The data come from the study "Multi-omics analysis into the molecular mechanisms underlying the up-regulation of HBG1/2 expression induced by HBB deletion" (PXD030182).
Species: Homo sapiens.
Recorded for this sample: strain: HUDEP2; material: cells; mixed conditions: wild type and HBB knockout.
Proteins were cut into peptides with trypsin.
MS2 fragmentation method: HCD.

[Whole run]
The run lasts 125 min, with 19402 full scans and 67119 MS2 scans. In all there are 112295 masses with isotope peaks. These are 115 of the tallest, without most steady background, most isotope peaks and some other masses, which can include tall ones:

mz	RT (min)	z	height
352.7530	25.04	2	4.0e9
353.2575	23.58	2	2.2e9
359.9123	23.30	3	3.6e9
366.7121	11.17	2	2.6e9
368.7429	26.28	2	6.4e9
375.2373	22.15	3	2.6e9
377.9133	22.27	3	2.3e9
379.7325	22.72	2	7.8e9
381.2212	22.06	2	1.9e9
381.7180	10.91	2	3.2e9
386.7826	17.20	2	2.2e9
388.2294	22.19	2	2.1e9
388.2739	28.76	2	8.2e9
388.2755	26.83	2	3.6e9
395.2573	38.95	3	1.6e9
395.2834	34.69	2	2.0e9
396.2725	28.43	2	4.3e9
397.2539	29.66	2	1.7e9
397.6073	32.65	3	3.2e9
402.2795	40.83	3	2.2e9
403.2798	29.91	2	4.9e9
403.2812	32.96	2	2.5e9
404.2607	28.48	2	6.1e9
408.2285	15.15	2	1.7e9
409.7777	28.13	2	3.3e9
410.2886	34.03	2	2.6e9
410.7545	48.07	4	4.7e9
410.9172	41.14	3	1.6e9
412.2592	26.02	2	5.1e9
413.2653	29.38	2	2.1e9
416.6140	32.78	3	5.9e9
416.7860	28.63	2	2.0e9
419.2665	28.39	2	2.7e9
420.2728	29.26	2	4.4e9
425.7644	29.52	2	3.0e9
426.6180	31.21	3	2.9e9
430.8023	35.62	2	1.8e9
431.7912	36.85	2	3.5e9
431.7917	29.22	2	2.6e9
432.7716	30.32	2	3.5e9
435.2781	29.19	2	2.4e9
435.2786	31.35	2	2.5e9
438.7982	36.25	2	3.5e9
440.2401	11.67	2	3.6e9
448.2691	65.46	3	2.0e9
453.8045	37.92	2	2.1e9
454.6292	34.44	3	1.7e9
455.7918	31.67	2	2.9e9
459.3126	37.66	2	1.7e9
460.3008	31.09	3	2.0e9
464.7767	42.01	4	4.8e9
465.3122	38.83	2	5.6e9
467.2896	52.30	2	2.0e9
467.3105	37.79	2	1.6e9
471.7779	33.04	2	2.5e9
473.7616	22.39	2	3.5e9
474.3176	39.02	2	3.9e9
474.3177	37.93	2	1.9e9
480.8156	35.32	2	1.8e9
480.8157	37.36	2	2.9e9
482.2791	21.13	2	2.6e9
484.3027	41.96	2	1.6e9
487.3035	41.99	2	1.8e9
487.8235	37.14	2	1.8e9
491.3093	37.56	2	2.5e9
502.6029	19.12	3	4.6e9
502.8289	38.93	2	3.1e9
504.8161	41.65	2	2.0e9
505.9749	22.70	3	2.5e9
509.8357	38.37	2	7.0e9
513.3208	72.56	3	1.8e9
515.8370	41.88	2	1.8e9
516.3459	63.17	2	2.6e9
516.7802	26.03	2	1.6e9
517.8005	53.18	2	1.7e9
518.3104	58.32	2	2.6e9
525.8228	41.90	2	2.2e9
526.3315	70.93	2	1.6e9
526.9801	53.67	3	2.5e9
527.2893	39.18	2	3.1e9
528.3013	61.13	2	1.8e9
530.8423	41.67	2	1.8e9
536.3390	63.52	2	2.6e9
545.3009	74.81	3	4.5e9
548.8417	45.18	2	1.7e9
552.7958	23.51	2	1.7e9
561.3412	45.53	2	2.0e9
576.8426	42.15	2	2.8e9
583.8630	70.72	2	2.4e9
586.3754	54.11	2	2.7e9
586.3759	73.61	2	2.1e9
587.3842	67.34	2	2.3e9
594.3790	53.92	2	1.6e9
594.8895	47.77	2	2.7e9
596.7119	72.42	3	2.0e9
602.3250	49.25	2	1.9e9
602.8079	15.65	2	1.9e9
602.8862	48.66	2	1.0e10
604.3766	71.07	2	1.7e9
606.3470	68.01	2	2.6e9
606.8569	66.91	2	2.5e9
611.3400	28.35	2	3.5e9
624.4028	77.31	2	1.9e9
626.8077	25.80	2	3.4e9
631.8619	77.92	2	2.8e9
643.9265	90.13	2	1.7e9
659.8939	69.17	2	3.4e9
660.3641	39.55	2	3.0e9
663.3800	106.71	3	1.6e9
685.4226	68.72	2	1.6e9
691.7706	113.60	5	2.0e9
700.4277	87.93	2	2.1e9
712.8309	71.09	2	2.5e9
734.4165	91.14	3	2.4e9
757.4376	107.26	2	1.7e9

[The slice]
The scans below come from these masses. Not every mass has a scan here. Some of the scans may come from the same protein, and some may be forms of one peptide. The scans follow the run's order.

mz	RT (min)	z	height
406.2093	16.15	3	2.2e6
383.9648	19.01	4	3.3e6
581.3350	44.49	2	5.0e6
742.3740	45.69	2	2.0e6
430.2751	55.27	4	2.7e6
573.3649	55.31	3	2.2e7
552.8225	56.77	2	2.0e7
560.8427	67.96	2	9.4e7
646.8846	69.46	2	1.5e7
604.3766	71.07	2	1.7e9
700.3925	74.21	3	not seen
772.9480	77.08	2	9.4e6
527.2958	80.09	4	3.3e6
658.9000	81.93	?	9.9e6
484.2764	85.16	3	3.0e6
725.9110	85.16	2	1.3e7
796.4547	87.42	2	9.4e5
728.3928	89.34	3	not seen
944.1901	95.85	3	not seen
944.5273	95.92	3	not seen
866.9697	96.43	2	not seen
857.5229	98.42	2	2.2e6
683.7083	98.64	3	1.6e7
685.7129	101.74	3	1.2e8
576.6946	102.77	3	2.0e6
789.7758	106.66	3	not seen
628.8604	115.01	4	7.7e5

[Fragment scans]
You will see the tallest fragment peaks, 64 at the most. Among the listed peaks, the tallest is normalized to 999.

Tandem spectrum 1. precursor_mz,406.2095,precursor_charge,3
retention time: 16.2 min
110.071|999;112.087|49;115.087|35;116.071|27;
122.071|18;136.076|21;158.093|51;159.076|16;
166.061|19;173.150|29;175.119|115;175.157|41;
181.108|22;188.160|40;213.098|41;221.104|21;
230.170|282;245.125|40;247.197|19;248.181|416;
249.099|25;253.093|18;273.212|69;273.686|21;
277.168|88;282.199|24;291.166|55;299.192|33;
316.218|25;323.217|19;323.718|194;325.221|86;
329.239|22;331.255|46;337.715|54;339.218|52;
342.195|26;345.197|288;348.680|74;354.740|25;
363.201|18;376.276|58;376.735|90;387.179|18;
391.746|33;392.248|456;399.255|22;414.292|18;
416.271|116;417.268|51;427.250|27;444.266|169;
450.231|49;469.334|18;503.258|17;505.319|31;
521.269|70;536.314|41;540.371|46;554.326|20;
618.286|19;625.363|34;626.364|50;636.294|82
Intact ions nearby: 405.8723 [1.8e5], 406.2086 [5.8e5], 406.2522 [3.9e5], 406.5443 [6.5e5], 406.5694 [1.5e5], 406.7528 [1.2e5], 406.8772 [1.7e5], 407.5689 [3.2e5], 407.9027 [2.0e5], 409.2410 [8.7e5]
Peak identities: y1 175.119 | y3 363.201 | y4 450.231 | y5 521.269 | y6 636.294 | y7^2 387.179 | b1 345.197 | b2 444.266 | b3^2 291.166 | b4^2 348.680 | y1-NH3 158.093 | y2-NH3 245.125 | y5-H2O 503.258 | y6-H2O 618.286 | a2 416.271 | internal AS 159.076 | internal HD 253.093 | imm(H) 110.071 | imm(R-NH3) 112.087 | whole tag 230.170
Candidates:
1. [TMT6plex]-DVHDASTSR (confident)
Protein: Isoform AML-1G of Runt-related transcription factor 1 (RUNX1, Q01196-8)

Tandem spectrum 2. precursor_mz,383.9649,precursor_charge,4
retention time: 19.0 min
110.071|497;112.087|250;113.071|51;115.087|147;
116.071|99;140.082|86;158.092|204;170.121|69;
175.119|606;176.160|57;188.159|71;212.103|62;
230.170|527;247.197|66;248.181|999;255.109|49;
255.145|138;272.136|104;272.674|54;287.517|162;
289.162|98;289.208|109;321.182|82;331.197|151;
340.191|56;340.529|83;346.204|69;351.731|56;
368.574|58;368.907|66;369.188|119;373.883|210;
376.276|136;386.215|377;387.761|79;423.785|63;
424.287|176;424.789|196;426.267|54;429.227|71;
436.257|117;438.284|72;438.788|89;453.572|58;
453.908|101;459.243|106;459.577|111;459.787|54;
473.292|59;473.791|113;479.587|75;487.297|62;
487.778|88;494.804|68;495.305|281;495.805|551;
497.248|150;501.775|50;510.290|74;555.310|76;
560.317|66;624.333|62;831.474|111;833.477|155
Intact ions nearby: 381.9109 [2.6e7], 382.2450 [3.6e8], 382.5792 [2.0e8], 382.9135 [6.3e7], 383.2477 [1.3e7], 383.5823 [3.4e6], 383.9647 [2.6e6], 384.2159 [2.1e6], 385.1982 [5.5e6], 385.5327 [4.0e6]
Peak identities: no assignments
Candidates: not identified

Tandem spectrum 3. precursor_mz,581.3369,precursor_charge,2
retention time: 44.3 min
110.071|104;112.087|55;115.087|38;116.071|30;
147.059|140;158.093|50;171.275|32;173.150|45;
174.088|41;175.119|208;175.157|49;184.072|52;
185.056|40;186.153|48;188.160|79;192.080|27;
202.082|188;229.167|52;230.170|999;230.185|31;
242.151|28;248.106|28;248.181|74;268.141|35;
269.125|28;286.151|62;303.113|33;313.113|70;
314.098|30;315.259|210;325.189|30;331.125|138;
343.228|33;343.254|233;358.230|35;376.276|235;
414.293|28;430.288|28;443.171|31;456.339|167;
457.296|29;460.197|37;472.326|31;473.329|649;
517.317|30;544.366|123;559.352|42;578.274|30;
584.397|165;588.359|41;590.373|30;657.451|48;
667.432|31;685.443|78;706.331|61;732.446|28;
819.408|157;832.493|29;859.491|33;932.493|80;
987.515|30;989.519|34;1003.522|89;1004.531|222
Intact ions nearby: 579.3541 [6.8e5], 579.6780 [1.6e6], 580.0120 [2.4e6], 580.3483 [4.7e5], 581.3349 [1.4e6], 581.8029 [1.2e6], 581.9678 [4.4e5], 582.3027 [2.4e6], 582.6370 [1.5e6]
Peak identities: y1 175.119 | y4 578.274 | y5 706.331 | y6 819.408 | b1 343.254 | b2 456.339 | b3 584.397 | b4 685.443 | b5 859.491 | y1-NH3 158.093 | y2-NH3 286.151 | y3-NH3 460.197 | b4-H2O 667.432 | a1 315.259 | a4 657.451 | imm(R-NH3) 112.087 | whole tag 230.170
Candidates:
1. [+229.1629]-ILQTC[+71.0371]QR (probable)
Protein: BLOC-3 complex member HPS4 (HPS4, Q9NQG7)

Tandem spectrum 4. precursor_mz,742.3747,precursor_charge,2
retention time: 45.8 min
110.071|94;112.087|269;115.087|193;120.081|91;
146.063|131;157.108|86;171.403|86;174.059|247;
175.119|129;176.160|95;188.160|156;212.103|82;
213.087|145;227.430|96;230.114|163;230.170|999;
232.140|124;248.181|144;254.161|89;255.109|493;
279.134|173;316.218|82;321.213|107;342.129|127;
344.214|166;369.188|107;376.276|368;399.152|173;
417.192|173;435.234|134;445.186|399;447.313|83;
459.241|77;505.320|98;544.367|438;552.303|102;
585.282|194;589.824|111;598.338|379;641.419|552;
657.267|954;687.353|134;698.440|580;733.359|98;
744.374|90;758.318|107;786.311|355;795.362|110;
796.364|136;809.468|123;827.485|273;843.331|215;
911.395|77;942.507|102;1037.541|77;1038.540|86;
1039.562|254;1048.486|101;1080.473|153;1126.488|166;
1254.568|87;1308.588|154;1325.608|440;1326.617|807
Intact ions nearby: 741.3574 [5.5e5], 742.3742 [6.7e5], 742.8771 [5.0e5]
Peak identities: y1 376.276 | y2 447.313 | y3 544.367 | y4 641.419 | y5 698.440 | y6 827.485 | y7 942.507 | y8 1039.562 | y9^2 598.338 | b1 174.059 | b3 445.186 | b5 657.267 | b6 786.311 | b7 843.331 | y6-H2O 809.468 | y9-NH3^2 589.824 | a1 146.063 | a3 417.192 | a6 758.318 | internal PD 213.087 | internal RP 254.161 | internal PDE 342.129 | internal DRP 369.188 | internal PDEG 399.152 | imm(R-NH3) 112.087 | whole tag 230.170
Candidates:
1. [Acetyl]-MDRPDEGPPAK[TMT6plex] (confident)
Protein: Testis-specific Y-encoded-like protein 2 (TSPYL2, Q9H2G4)

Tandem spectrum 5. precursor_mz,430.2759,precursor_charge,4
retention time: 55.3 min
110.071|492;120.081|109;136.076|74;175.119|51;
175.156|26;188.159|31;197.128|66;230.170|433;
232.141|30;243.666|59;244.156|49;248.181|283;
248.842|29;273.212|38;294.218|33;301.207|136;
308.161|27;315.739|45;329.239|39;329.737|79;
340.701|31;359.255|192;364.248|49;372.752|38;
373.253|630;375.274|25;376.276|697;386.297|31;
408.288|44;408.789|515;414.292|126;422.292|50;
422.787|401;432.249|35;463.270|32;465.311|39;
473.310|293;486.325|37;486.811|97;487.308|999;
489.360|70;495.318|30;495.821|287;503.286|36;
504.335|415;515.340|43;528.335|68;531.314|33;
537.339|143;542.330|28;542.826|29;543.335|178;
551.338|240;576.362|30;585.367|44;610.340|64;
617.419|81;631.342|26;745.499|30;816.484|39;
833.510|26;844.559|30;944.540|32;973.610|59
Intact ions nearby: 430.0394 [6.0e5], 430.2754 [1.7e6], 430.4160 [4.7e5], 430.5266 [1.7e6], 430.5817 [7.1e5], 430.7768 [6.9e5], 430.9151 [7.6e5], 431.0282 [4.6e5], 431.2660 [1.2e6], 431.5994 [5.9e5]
Peak identities: y1 376.276 | y2 504.335 | y3 617.419 | b1^2 294.218 | b2^2 329.737 | b3 745.499 | b3^2 373.253 | b4 844.559 | b4^2 422.787 | b5 973.610 | b5^2 487.308 | b6^2 551.338 | y2-H2O 486.325 | y2-NH3^2 244.156 | b3-H2O^2 364.248 | b6-H2O^2 542.330 | b6-NH3^2 542.826 | whole tag 230.170
Candidates:
1. [TMT6plex]-K[TMT6plex]ASVEQLQK[TMT6plex] (confident)
Protein: Peptide-N(4)-(N-acetyl-beta-glucosaminyl)asparagine amidase (NGLY1, Q96IV0)

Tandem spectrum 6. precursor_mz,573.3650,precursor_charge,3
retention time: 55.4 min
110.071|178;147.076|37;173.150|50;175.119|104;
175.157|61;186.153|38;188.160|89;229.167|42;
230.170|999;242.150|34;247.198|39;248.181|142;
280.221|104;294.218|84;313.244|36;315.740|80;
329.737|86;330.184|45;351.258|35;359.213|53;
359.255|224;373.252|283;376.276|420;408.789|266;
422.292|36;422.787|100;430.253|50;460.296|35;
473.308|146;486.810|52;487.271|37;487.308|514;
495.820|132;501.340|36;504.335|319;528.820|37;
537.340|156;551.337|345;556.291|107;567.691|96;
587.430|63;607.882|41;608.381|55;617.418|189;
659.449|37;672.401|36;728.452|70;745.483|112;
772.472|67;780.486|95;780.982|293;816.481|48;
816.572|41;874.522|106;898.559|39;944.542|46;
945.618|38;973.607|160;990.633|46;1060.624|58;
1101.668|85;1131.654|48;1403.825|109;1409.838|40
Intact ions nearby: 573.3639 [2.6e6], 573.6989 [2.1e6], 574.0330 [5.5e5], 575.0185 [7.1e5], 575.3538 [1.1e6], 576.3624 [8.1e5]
The same neutral mass as scan 5, at another charge and at about the same time. Recurring here: scan 5's b3^2, b4^2, b5, b5^2, b6^2, y1, y2 and y3.
Peak identities: y1 376.276 | y2 504.335 | y3 617.418 | y5 874.522 | y7 1060.624 | y8 1131.654 | b1 587.430 | b1^2 294.218 | b2^2 329.737 | b3^2 373.252 | b4^2 422.787 | b5 973.607 | b5^2 487.308 | b6 1101.668 | b6^2 551.337 | b7^2 607.882 | y4-NH3 728.452 | a5 945.618 | prec-NH3^3 567.691 | internal QL 242.150 | whole tag 230.170 | b7^2 13C 608.381
Candidates:
1. [TMT6plex]-K[TMT6plex]ASVEQLQK[TMT6plex] (confident)
Protein: Peptide-N(4)-(N-acetyl-beta-glucosaminyl)asparagine amidase (NGLY1, Q96IV0)

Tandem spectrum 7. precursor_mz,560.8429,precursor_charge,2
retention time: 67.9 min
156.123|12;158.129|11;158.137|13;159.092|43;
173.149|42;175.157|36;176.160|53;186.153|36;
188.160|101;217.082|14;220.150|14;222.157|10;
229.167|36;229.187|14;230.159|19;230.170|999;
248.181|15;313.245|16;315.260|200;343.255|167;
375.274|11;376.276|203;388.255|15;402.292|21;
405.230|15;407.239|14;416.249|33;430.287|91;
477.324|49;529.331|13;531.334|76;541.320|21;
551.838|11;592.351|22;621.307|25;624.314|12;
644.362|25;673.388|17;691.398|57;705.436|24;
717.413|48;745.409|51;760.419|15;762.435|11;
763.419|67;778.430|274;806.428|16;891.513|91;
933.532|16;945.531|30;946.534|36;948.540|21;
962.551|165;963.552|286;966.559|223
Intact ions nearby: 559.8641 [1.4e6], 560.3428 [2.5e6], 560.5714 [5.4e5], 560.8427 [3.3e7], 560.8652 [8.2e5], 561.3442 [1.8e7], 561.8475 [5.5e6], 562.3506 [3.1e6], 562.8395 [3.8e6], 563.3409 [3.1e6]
Peak identities: no assignments
Candidates: no confident match

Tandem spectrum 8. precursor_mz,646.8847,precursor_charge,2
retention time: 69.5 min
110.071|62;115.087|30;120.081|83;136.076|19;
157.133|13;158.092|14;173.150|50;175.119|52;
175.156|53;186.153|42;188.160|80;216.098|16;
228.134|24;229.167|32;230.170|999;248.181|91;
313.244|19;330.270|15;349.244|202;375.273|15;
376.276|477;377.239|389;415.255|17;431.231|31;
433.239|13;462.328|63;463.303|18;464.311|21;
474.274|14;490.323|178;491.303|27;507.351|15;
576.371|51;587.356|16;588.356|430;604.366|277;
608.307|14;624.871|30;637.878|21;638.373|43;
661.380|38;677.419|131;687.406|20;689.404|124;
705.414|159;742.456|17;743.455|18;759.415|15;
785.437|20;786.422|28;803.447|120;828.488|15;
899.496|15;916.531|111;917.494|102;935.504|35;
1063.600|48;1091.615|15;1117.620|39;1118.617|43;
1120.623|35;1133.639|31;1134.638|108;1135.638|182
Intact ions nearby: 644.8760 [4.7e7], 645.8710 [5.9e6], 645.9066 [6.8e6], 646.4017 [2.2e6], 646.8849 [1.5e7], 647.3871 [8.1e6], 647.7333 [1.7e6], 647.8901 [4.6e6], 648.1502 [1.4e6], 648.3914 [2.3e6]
Peak identities: y1 376.276 | y2 491.303 | y3 588.356 | y4 689.404 | y5 803.447 | y6 916.531 | b1 377.239 | b2 490.323 | b3 604.366 | b4 705.414 | b6 917.494 | y2-NH3 474.274 | y5-NH3 786.422 | b4-H2O 687.406 | b5-NH3 785.437 | a1 349.244 | a2 462.328 | a3 576.371 | a4 677.419 | prec-H2O^2 637.878 | prec-NH3^2 638.373 | internal NT 216.098 | internal LN 228.134 | imm(F) 120.081 | whole tag 230.170
Candidates:
1. [TMT6plex]-FLNTPDK[TMT6plex] (confident)
Protein: Mediator of RNA polymerase II transcription subunit 16 (MED16, Q9Y2X0)

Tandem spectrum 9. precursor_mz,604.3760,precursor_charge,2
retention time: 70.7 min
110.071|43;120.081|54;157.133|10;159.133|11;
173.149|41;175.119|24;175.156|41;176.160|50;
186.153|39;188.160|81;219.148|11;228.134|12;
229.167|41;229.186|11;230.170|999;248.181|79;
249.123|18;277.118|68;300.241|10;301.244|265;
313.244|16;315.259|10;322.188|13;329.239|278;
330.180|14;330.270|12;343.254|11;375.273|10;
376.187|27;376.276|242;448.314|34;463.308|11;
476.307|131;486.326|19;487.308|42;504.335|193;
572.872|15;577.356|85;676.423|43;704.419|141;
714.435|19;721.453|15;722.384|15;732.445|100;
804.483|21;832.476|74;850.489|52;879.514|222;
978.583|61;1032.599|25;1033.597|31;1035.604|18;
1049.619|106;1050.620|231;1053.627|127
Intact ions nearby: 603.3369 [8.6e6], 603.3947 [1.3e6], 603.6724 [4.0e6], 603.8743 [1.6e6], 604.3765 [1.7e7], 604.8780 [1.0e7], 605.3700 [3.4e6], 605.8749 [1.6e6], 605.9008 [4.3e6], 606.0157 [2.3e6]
Peak identities: no assignments
Candidates: no reliable match

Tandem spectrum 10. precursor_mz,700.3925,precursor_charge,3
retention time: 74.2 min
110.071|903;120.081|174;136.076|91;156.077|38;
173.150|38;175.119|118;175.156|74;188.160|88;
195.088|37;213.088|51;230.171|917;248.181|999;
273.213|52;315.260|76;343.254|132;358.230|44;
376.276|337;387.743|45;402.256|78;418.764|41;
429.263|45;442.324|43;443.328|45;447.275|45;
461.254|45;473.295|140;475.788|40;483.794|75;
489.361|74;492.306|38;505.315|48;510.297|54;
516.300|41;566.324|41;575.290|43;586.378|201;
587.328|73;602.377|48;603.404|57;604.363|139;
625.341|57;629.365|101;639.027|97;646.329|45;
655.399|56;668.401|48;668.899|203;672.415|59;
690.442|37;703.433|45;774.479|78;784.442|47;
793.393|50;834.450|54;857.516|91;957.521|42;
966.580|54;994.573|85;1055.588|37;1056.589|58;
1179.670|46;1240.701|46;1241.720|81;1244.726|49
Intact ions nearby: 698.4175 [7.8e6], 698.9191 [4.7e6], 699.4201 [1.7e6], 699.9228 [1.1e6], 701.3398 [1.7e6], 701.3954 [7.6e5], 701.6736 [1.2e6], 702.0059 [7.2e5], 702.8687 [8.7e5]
Peak identities: y1 376.276 | y4 604.363 | y5 703.433 | b2 402.256 | b3 473.295 | b4 586.378 | b6^2 418.764 | b7^2 447.275 | b8^2 475.788 | b11^2 625.341 | b9-H2O^2 510.297 | imm(H) 110.071 | imm(F) 120.081 | whole tag 230.171
Candidates:
1. [TMT6plex]-TAAILHGGSPDFVGNGK[TMT6plex] (confident)
Protein: eIF-2-alpha kinase GCN2 (EIF2AK4, Q9P2K8)
Further peaks fit a co-eluting peptide: [TMT6plex]-TDEAFFDSENDPEK[TMT6plex] (3+, m/z 701.34): b3 575.290 | y3 602.377 | b4 646.329 | b5 793.393

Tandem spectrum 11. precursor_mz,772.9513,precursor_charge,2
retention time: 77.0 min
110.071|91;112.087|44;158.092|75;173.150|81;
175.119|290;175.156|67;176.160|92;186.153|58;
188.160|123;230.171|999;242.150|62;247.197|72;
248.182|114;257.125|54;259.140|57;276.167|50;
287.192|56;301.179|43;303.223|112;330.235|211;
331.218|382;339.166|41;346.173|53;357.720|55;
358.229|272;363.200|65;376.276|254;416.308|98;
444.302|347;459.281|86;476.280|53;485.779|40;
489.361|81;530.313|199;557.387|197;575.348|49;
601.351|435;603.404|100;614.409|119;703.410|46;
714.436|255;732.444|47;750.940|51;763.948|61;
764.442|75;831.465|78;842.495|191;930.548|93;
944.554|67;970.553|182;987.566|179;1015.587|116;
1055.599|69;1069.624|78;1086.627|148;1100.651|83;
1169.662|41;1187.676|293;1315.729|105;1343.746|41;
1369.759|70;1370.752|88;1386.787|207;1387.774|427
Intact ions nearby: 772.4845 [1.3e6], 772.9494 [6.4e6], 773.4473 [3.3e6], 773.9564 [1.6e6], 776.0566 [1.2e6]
Peak identities: y1 175.119 | y2 276.167 | y3 363.200 | y4 476.280 | y5 575.348 | y6 703.410 | y7 831.465 | y8 944.554 | y9 1015.587 | y10 1086.627 | y11 1187.676 | b1 358.229 | b2 459.281 | b3 530.313 | b4 601.351 | b5 714.436 | b6 842.495 | b7 970.553 | b8 1069.624 | y1-NH3 158.092 | y2-NH3 259.140 | y3-NH3 346.173 | y11-H2O 1169.662 | a1 330.235 | prec-H2O^2 763.948 | prec-NH3^2 764.442 | internal LQ 242.150 | internal QQ 257.125 | imm(R-NH3) 112.087 | whole tag 230.171
Candidates:
1. [TMT6plex]-QTAALQQVLSTR (confident)
Protein: Mediator of RNA polymerase II transcription subunit 16 (MED16, Q9Y2X0)

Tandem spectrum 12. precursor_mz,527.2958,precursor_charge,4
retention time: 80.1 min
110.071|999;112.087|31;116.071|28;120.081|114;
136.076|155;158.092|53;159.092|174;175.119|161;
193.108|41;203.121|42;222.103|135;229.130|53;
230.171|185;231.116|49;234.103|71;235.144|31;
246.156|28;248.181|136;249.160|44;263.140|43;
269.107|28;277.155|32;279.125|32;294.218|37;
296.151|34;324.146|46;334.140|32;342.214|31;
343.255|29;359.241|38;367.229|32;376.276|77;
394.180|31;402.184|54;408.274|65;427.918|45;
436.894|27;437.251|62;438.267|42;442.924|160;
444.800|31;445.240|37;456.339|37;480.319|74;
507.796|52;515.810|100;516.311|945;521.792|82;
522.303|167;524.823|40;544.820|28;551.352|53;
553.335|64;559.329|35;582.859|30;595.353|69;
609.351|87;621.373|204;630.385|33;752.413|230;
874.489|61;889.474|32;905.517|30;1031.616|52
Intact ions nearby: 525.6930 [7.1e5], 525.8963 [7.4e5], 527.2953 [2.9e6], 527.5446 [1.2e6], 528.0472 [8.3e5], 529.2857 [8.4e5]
Peak identities: y1 175.119 | y2 246.156 | y3 359.241 | y4 522.303 | y5 621.373 | y6 752.413 | y7 889.474 | y7^2 445.240 | b1^2 294.218 | b3^2 408.274 | b5 1031.616 | b5^2 516.311 | b6^2 609.351 | y1-NH3 158.092 | y2-NH3 229.130 | y3-NH3 342.214 | b5-NH3^2 507.796 | internal MV-CO 203.121 | internal MV 231.116 | internal VY-CO 235.144 | internal YL-CO 249.160 | internal VY 263.140 | internal HM 269.107 | internal YL 277.155 | internal WH-CO 296.151 | internal WH 324.146 | internal MVY 394.180 | imm(H) 110.071 | imm(R-NH3) 112.087 | imm(Y) 136.076 | imm(W) 159.092 | whole tag 230.171
Candidates:
1. [TMT6plex]-K[TMT6plex]VETDWHMVYLAR (confident)
Protein: Peptide-N(4)-(N-acetyl-beta-glucosaminyl)asparagine amidase (NGLY1, Q96IV0)

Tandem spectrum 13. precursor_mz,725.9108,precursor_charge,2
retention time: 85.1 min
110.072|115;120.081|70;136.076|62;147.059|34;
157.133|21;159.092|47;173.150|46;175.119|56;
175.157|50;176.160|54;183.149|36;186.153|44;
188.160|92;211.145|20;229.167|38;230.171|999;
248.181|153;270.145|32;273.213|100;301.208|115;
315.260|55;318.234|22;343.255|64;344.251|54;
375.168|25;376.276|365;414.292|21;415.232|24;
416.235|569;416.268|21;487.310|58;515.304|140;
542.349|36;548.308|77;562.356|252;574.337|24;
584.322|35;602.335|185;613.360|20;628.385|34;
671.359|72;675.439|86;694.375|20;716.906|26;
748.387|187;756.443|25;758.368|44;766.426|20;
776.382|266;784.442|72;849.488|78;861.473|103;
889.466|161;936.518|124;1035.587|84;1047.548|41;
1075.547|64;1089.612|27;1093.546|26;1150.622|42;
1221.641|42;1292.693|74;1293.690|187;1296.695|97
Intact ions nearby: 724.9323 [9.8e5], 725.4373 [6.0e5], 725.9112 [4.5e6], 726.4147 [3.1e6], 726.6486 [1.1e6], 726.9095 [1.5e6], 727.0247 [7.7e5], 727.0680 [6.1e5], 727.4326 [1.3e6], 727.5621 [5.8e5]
Peak identities: y1 376.276 | y2 562.356 | y3 675.439 | y4 849.488 | y5 936.518 | y6 1035.587 | y7 1150.622 | b1 301.208 | b2 416.235 | b3 515.304 | b4 602.335 | b5 776.382 | b6 889.466 | b7 1075.547 | b4-H2O 584.322 | b5-H2O 758.368 | a1 273.213 | a3 487.310 | a4 574.337 | a5 748.387 | a6 861.473 | a7 1047.548 | prec-H2O^2 716.906 | internal SC[+71.0371]L 375.168 | imm(W) 159.092 | whole tag 230.171
Candidates:
1. [+229.1629]-ADVSC[+71.0371]LWK[+229.1629] (probable)
Protein: Superkiller complex protein 3 (SKIC3, Q6PGP7)

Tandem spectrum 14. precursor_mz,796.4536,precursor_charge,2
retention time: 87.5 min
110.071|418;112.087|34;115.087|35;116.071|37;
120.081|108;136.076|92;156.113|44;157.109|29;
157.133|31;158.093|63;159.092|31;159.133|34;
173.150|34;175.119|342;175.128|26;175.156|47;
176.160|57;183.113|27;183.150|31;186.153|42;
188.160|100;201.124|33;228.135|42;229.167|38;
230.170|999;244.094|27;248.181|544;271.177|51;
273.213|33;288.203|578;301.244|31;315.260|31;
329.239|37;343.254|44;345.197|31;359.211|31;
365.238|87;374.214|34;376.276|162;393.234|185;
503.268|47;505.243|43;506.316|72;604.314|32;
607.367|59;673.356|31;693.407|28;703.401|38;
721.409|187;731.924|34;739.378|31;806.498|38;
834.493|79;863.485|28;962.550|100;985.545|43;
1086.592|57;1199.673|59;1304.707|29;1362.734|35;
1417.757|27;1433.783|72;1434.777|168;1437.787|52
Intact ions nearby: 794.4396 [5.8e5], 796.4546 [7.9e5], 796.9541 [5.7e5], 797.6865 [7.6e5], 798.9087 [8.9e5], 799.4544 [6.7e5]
Peak identities: y1 175.119 | y2 288.203 | y8 985.545 | y9 1086.592 | y10 1199.673 | b1 393.234 | b2 506.316 | b3 607.367 | b4 721.409 | b5 834.493 | b6 962.550 | b9 1304.707 | y1-H2O 157.109 | y1-NH3 158.093 | y2-NH3 271.177 | b4-H2O 703.401 | a1 365.238 | a5 806.498 | imm(R-NH3) 112.087 | imm(Y) 136.076 | whole tag 230.170
Candidates:
1. [TMT6plex]-YLTNLQVQDLR (confident)
Protein: Testis-specific Y-encoded-like protein 2 (TSPYL2, Q9H2G4)

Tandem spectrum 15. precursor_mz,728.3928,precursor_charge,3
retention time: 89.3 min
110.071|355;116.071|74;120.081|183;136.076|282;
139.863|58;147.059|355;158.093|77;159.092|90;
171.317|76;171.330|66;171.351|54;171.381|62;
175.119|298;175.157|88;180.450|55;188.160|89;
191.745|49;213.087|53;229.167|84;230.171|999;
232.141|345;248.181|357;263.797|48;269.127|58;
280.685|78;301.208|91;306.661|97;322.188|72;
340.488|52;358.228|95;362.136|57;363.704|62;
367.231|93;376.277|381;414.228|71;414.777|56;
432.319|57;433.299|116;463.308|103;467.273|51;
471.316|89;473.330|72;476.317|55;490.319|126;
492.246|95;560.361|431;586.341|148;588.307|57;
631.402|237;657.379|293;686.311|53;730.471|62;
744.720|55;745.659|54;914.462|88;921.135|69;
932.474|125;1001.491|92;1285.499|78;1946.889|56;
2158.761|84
Peak identities: y1 376.277 | y2 463.308 | y3 560.361 | y3^2 280.685 | y4 631.402 | y5 730.471 | b3 471.316 | b4 586.341 | b5 657.379 | b7 932.474 | b7-H2O 914.462 | imm(Y) 136.076 | whole tag 230.171
Candidates:
1. [+229.1629]-LAGDAC[+71.0371]TC[+71.0371]LYAVAPSK[+229.1629] (probable)
Protein: Superkiller complex protein 3 (SKIC3, Q6PGP7)

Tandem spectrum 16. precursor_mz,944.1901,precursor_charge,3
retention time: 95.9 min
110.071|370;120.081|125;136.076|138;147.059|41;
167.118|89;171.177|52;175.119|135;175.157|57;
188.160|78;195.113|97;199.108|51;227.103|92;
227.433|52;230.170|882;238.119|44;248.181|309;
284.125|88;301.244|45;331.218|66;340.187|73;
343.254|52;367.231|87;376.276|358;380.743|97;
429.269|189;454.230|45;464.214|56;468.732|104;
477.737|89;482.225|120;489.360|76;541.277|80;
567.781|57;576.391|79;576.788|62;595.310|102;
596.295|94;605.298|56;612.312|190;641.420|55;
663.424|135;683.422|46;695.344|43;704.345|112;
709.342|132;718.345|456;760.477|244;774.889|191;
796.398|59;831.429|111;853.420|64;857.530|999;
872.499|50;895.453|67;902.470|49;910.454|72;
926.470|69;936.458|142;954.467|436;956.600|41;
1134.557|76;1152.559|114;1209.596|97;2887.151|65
Peak identities: y1 376.276 | y2 489.360 | y3 576.391 | y4 663.424 | y5 760.477 | y5^2 380.743 | y6 857.530 | y6^2 429.269 | y7 956.600 | b1 367.231 | b2 541.277 | b3 612.312 | b5 796.398 | b6 853.420 | b7 954.467 | b7^2 477.737 | b9 1152.559 | b9^2 576.788 | b10 1209.596 | b10^2 605.298 | b12^2 718.345 | b13^2 774.889 | b14^2 831.429 | b16^2 902.470 | b7-H2O 936.458 | b7-H2O^2 468.732 | b9-H2O 1134.557 | b9-H2O^2 567.781 | b10-H2O^2 596.295 | b12-H2O^2 709.342 | a7 926.470 | internal PP-CO 167.118 | internal PP 195.113 | internal TP 199.108 | internal PE 227.103 | internal GPE 284.125 | internal PEI 340.187 | internal PTGPE 482.225 | internal PTGPEI 595.310 | imm(H) 110.071 | whole tag 230.170
Candidates:
1. [+229.1629]-HC[+71.0371]APSGTPTGPEILAAAVPPSSLK[+229.1629] (probable)
Protein: 40S small subunit processome assembly factor 1 (FSAF1, Q8NDD1)

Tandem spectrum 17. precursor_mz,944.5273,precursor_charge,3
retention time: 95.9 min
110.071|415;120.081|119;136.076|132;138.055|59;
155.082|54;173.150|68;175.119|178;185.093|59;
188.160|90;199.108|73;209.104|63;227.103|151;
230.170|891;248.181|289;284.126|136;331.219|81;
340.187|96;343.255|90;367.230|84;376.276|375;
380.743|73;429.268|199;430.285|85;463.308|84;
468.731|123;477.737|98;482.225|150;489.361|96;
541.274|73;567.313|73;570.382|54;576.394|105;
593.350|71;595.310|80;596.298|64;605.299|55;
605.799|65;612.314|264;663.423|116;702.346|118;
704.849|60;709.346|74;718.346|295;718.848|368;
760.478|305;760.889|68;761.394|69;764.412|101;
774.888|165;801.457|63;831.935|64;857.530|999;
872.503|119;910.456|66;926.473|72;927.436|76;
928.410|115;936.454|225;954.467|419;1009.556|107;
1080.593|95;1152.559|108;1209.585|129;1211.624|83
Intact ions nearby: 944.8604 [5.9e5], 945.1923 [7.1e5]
Peak identities: y1 376.276 | y2 489.361 | y3 576.394 | y4 663.423 | y5 760.478 | y5^2 380.743 | y6 857.530 | y6^2 429.268 | b1 367.230 | b2 541.274 | b3 612.314 | b7 954.467 | b7^2 477.737 | b9 1152.559 | b10 1209.585 | b10^2 605.299 | b12^2 718.346 | b13^2 774.888 | b7-H2O 936.454 | b7-H2O^2 468.731 | b10-H2O^2 596.298 | b12-H2O^2 709.346 | a7 926.473 | internal GP 155.082 | internal PS 185.093 | internal TP 199.108 | internal PE 227.103 | internal GPE 284.126 | internal PEI 340.187 | internal PTGPE 482.225 | internal PTGPEI 595.310 | imm(H) 110.071 | whole tag 230.170 | b10^2 13C 605.799 | b12^2 13C 718.848
Candidates:
1. [+229.1629]-HC[+71.0371]APSGTPTGPEILAAAVPPSSLK[+229.1629] selected as M+1 (probable)
Protein: 40S small subunit processome assembly factor 1 (FSAF1, Q8NDD1)

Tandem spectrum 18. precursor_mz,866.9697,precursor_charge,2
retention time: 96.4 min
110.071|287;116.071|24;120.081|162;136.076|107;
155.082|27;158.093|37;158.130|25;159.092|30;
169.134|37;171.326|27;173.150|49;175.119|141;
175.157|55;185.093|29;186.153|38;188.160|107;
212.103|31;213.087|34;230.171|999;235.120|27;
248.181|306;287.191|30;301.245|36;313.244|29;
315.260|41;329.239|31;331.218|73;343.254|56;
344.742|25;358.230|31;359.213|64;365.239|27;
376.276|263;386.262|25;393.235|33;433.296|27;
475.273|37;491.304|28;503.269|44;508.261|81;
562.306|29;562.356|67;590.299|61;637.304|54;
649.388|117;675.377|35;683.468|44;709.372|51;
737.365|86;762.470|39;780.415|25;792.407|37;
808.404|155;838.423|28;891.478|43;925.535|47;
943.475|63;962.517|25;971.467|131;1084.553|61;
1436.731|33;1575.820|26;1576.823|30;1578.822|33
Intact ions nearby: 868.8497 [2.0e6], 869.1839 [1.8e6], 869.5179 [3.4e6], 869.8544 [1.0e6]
Peak identities: y1 376.276 | y2 562.356 | y3 649.388 | y4 762.470 | y5 925.535 | b1 359.213 | b3 503.269 | b4 590.299 | b5 737.365 | b6 808.404 | b7 971.467 | b8 1084.553 | a1 331.218 | a3 475.273 | a4 562.306 | a5 709.372 | a7 943.475 | imm(F) 120.081 | imm(Y) 136.076 | imm(W) 159.092 | whole tag 230.171
Candidates:
1. [TMT6plex]-EGSSFAYISWK[TMT6plex] (confident)
Protein: Peptide-N(4)-(N-acetyl-beta-glucosaminyl)asparagine amidase (NGLY1, Q96IV0)

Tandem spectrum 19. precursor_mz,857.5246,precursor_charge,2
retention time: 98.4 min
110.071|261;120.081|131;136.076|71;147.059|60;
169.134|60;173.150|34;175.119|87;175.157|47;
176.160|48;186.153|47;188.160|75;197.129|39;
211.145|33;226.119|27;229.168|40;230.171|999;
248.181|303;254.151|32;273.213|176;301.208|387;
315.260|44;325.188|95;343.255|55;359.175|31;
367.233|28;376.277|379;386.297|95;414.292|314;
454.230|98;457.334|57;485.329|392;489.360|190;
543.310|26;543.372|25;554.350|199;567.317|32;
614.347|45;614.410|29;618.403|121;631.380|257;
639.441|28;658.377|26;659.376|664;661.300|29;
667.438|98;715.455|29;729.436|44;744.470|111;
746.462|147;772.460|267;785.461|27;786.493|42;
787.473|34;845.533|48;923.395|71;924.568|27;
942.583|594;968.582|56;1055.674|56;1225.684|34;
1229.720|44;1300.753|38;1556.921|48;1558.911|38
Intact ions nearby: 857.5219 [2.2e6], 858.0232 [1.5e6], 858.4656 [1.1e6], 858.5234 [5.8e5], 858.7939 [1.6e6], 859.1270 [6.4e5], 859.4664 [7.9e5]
Peak identities: y1 376.277 | y2 489.360 | y3 618.403 | y4 746.462 | y5 845.533 | y6 942.583 | y7 1055.674 | y8 1229.720 | y9 1300.753 | b1 301.208 | b2 414.292 | b3 485.329 | b4 659.376 | b5 772.460 | b7 968.582 | b9 1225.684 | y4-NH3 729.436 | y6-H2O 924.568 | a1 273.213 | a2 386.297 | a3 457.334 | a4 631.380 | a5 744.470 | internal PV-CO 169.134 | internal PV 197.129 | internal IP 211.145 | internal PVQ 325.188 | internal LAC[+71.0371] 359.175 | internal PVQE 454.230 | internal PVQEL 567.317 | whole tag 230.171
Candidates:
1. [+229.1629]-ALAC[+71.0371]IPVQELK[+229.1629] (probable)
Protein: Peptide-N(4)-(N-acetyl-beta-glucosaminyl)asparagine amidase (NGLY1, Q96IV0)

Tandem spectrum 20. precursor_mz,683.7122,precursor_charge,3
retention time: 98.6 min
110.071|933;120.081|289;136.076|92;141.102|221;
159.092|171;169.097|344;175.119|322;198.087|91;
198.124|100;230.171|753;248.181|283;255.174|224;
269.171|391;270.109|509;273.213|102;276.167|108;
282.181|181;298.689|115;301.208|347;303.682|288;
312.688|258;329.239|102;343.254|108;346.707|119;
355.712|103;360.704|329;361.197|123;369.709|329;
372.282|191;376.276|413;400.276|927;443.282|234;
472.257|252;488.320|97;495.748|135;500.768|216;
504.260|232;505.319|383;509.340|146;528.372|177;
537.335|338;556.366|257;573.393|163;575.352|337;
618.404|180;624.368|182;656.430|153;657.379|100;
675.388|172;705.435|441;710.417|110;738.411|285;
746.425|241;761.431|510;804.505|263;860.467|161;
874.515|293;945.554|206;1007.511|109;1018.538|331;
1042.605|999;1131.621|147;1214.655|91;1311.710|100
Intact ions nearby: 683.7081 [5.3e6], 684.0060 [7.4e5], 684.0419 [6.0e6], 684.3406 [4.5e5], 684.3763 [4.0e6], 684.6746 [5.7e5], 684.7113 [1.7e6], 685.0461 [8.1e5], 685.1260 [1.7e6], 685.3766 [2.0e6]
Peak identities: y1 175.119 | y4 488.320 | y5 575.352 | y6 761.431 | y7 874.515 | y8 945.554 | y9 1042.605 | y11 1214.655 | y12 1311.710 | b1 301.208 | b2 400.276 | b3 537.335 | b3^2 269.171 | b4 624.368 | b4^2 312.688 | b5 738.411 | b5^2 369.709 | b8 1007.511 | b8^2 504.260 | b4-H2O^2 303.682 | b5-H2O^2 360.704 | b5-NH3^2 361.197 | b8-NH3^2 495.748 | a1 273.213 | a2 372.282 | a3 509.340 | a5 710.417 | internal PA-CO 141.102 | internal PA 169.097 | internal PGD 270.109 | internal PAL 282.181 | imm(H) 110.071 | imm(W) 159.092 | whole tag 230.171
Candidates:
1. [TMT6plex]-AVHSNPGDPALWSLLSR (probable)
Protein: Superkiller complex protein 3 (SKIC3, Q6PGP7)

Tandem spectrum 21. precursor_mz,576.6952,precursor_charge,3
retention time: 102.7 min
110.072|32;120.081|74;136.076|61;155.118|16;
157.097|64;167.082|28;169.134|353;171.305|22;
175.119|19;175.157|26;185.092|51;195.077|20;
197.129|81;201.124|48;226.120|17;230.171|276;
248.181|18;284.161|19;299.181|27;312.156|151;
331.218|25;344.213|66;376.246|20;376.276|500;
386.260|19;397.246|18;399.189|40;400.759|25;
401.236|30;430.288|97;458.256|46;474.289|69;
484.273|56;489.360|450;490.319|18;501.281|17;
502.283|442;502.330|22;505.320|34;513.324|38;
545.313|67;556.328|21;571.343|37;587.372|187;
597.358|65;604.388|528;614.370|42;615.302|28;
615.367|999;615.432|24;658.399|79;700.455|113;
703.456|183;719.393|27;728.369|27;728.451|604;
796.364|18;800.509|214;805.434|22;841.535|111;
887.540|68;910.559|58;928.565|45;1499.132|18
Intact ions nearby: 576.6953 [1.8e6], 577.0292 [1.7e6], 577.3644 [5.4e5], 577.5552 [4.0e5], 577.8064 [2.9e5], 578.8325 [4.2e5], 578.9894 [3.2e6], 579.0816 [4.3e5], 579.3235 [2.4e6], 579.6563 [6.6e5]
Peak identities: y1 376.276 | y2 489.360 | y3 604.388 | y4 703.456 | y5 800.509 | y5^2 400.759 | y6 887.540 | b1 344.213 | b2 401.236 | b3 502.283 | b4 615.367 | b5 728.451 | b6 841.535 | b7 928.565 | b3-H2O 484.273 | b4-H2O 597.358 | b7-H2O 910.559 | a3 474.289 | a4 587.372 | a5 700.455 | internal SP-CO 157.097 | internal SP-H2O 167.082 | internal PV-CO 169.134 | internal SP 185.092 | internal PV 197.129 | internal LS 201.124 | internal SPV 284.161 | internal PVD 312.156 | internal LSPV 397.246 | internal SPVD 399.189 | whole tag 230.171
Candidates:
1. [TMT6plex]-NGTLILSPVDIK[TMT6plex] (confident)
Protein: 40S small subunit processome assembly factor 1 (FSAF1, Q8NDD1)

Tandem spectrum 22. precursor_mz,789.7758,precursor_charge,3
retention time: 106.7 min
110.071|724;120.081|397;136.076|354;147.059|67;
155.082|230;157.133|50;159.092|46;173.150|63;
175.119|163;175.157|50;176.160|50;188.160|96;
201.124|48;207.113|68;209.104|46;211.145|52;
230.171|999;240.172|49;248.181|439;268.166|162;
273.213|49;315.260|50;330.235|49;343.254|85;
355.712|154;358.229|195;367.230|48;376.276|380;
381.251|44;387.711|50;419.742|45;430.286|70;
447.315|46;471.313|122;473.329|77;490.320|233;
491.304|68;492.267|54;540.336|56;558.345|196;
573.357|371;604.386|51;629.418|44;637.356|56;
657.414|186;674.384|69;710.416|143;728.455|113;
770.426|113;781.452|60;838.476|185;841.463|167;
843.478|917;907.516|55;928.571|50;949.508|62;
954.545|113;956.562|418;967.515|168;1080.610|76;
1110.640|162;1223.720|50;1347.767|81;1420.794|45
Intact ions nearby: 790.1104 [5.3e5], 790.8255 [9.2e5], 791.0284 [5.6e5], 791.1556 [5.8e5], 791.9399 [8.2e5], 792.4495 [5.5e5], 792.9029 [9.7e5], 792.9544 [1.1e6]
Peak identities: y1 376.276 | y2 490.320 | y3 637.356 | y4^2 387.711 | b1 358.229 | b2 471.313 | b3 558.345 | b4 657.414 | b5 728.455 | b6 843.478 | b7 956.562 | b9 1110.640 | b10 1223.720 | y3-CH4SO 573.357 | y4-CH4SO 710.416 | y4-CH4SO^2 355.712 | y5-CH4SO 781.452 | y6-CH4SO 838.476 | y7-CH4SO 967.515 | y11-CH4SO 1347.767 | b3-H2O 540.336 | a1 330.235 | a4 629.418 | a7 928.571 | internal LPG 268.166 | internal LPGL 381.251 | imm(H) 110.071 | whole tag 230.171
Candidates:
1. [TMT6plex]-QISVADLPGLIEGAHM[Oxidation]NK[TMT6plex] (confident)
Protein: GTP-binding protein 10 (GTPBP10, A4D1E9)

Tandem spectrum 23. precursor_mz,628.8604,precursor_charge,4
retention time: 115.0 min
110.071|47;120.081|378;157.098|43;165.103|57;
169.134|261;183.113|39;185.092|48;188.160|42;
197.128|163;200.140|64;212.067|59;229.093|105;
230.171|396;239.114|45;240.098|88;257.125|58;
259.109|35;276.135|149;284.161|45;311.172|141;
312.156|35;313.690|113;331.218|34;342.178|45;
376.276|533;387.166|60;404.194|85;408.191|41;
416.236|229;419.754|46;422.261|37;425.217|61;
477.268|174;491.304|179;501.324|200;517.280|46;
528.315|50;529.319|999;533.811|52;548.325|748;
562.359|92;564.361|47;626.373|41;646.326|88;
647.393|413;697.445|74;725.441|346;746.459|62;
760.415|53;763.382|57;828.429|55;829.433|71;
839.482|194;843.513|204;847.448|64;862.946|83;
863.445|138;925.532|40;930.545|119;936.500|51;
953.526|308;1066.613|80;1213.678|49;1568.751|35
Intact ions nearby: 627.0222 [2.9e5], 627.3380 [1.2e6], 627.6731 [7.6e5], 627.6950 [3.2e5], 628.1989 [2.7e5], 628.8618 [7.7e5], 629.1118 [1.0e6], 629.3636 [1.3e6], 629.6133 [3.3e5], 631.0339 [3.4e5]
Peak identities: y1 376.276 | y2 491.304 | y3 548.325 | y4 647.393 | y5 746.459 | y6 843.513 | y6^2 422.261 | y7 930.545 | b2 416.236 | b3 529.319 | b4 626.373 | b5 725.441 | b6 839.482 | b7 953.526 | b8 1066.613 | b9 1213.678 | b7-NH3 936.500 | a1 331.218 | a3 501.324 | a5 697.445 | a7 925.532 | internal VG 157.098 | internal PV-CO 169.134 | internal SP 185.092 | internal PV 197.128 | internal NN 229.093 | internal QQ 257.125 | internal FQ 276.135 | internal SPV 284.161 | internal PVN 311.172 | internal NNI 342.178 | internal FQQ 404.194 | internal PVNN 425.217 | internal IFQQ 517.280 | imm(F) 120.081 | whole tag 230.171
Candidates:
1. [TMT6plex]-EGLPVNNIFQQISPVVGDK[TMT6plex] (confident)
Protein: Mediator of RNA polymerase II transcription subunit 16 (MED16, Q9Y2X0)

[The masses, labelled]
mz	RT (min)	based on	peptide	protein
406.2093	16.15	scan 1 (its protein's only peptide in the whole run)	[TMT6plex]-DVHDASTSR	RUNX1 (rests on one peptide)
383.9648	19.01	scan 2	unknown	-
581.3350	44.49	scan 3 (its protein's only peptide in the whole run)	[+229.1629]-ILQTC[+71.0371]QR	HPS4 (rests on one peptide)
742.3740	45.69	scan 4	[Acetyl]-MDRPDEGPPAK[TMT6plex]	TSPYL2
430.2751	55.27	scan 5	[TMT6plex]-K[TMT6plex]ASVEQLQK[TMT6plex]	NGLY1
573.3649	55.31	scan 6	[TMT6plex]-K[TMT6plex]ASVEQLQK[TMT6plex]	NGLY1
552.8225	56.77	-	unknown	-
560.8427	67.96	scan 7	unknown	-
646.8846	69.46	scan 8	[TMT6plex]-FLNTPDK[TMT6plex]	MED16
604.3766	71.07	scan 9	unknown	-
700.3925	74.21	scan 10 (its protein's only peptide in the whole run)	[TMT6plex]-TAAILHGGSPDFVGNGK[TMT6plex]	EIF2AK4 (rests on one peptide)
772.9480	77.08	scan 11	[TMT6plex]-QTAALQQVLSTR	MED16
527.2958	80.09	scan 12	[TMT6plex]-K[TMT6plex]VETDWHMVYLAR	NGLY1
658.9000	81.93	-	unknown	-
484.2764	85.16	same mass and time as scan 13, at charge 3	[+229.1629]-ADVSC[+71.0371]LWK[+229.1629]	SKIC3
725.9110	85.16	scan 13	[+229.1629]-ADVSC[+71.0371]LWK[+229.1629]	SKIC3
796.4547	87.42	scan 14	[TMT6plex]-YLTNLQVQDLR	TSPYL2
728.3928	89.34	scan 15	[+229.1629]-LAGDAC[+71.0371]TC[+71.0371]LYAVAPSK[+229.1629]	SKIC3
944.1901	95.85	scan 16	[+229.1629]-HC[+71.0371]APSGTPTGPEILAAAVPPSSLK[+229.1629]	FSAF1
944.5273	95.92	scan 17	[+229.1629]-HC[+71.0371]APSGTPTGPEILAAAVPPSSLK[+229.1629] selected as M+1	FSAF1
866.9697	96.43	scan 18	[TMT6plex]-EGSSFAYISWK[TMT6plex]	NGLY1
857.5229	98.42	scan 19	[+229.1629]-ALAC[+71.0371]IPVQELK[+229.1629]	NGLY1
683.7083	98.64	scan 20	[TMT6plex]-AVHSNPGDPALWSLLSR	SKIC3
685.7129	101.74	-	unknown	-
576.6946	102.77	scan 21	[TMT6plex]-NGTLILSPVDIK[TMT6plex]	FSAF1
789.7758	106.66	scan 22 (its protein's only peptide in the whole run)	[TMT6plex]-QISVADLPGLIEGAHM[Oxidation]NK[TMT6plex]	GTPBP10 (rests on one peptide)
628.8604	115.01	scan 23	[TMT6plex]-EGLPVNNIFQQISPVVGDK[TMT6plex]	MED16

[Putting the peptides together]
- Scans 4 and 14: 2 peptides of Testis-specific Y-encoded-like protein 2 (TSPYL2, Q9H2G4). These scans cover residues 1-11 and 290-300 of its 693 residues.
- Scans 5, 6, 12, 18 and 19: 4 peptides of Peptide-N(4)-(N-acetyl-beta-glucosaminyl)asparagine amidase (NGLY1, Q96IV0). These scans cover residues 92-100, 194-204, 530-542 and 544-554 of its 654 residues.
- Scans 8, 11 and 23: 3 peptides of Mediator of RNA polymerase II transcription subunit 16 (MED16, Q9Y2X0). These scans cover residues 314-332, 514-525 and 568-574 of its 877 residues.
- Scans 13, 15 and 20: 3 peptides of Superkiller complex protein 3 (SKIC3, Q6PGP7). These scans cover residues 711-734 and 1185-1201 of its 1564 residues.
- Scans 16, 17 and 21: 2 peptides of 40S small subunit processome assembly factor 1 (FSAF1, Q8NDD1). These scans cover residues 99-122 and 273-284 of its 293 residues.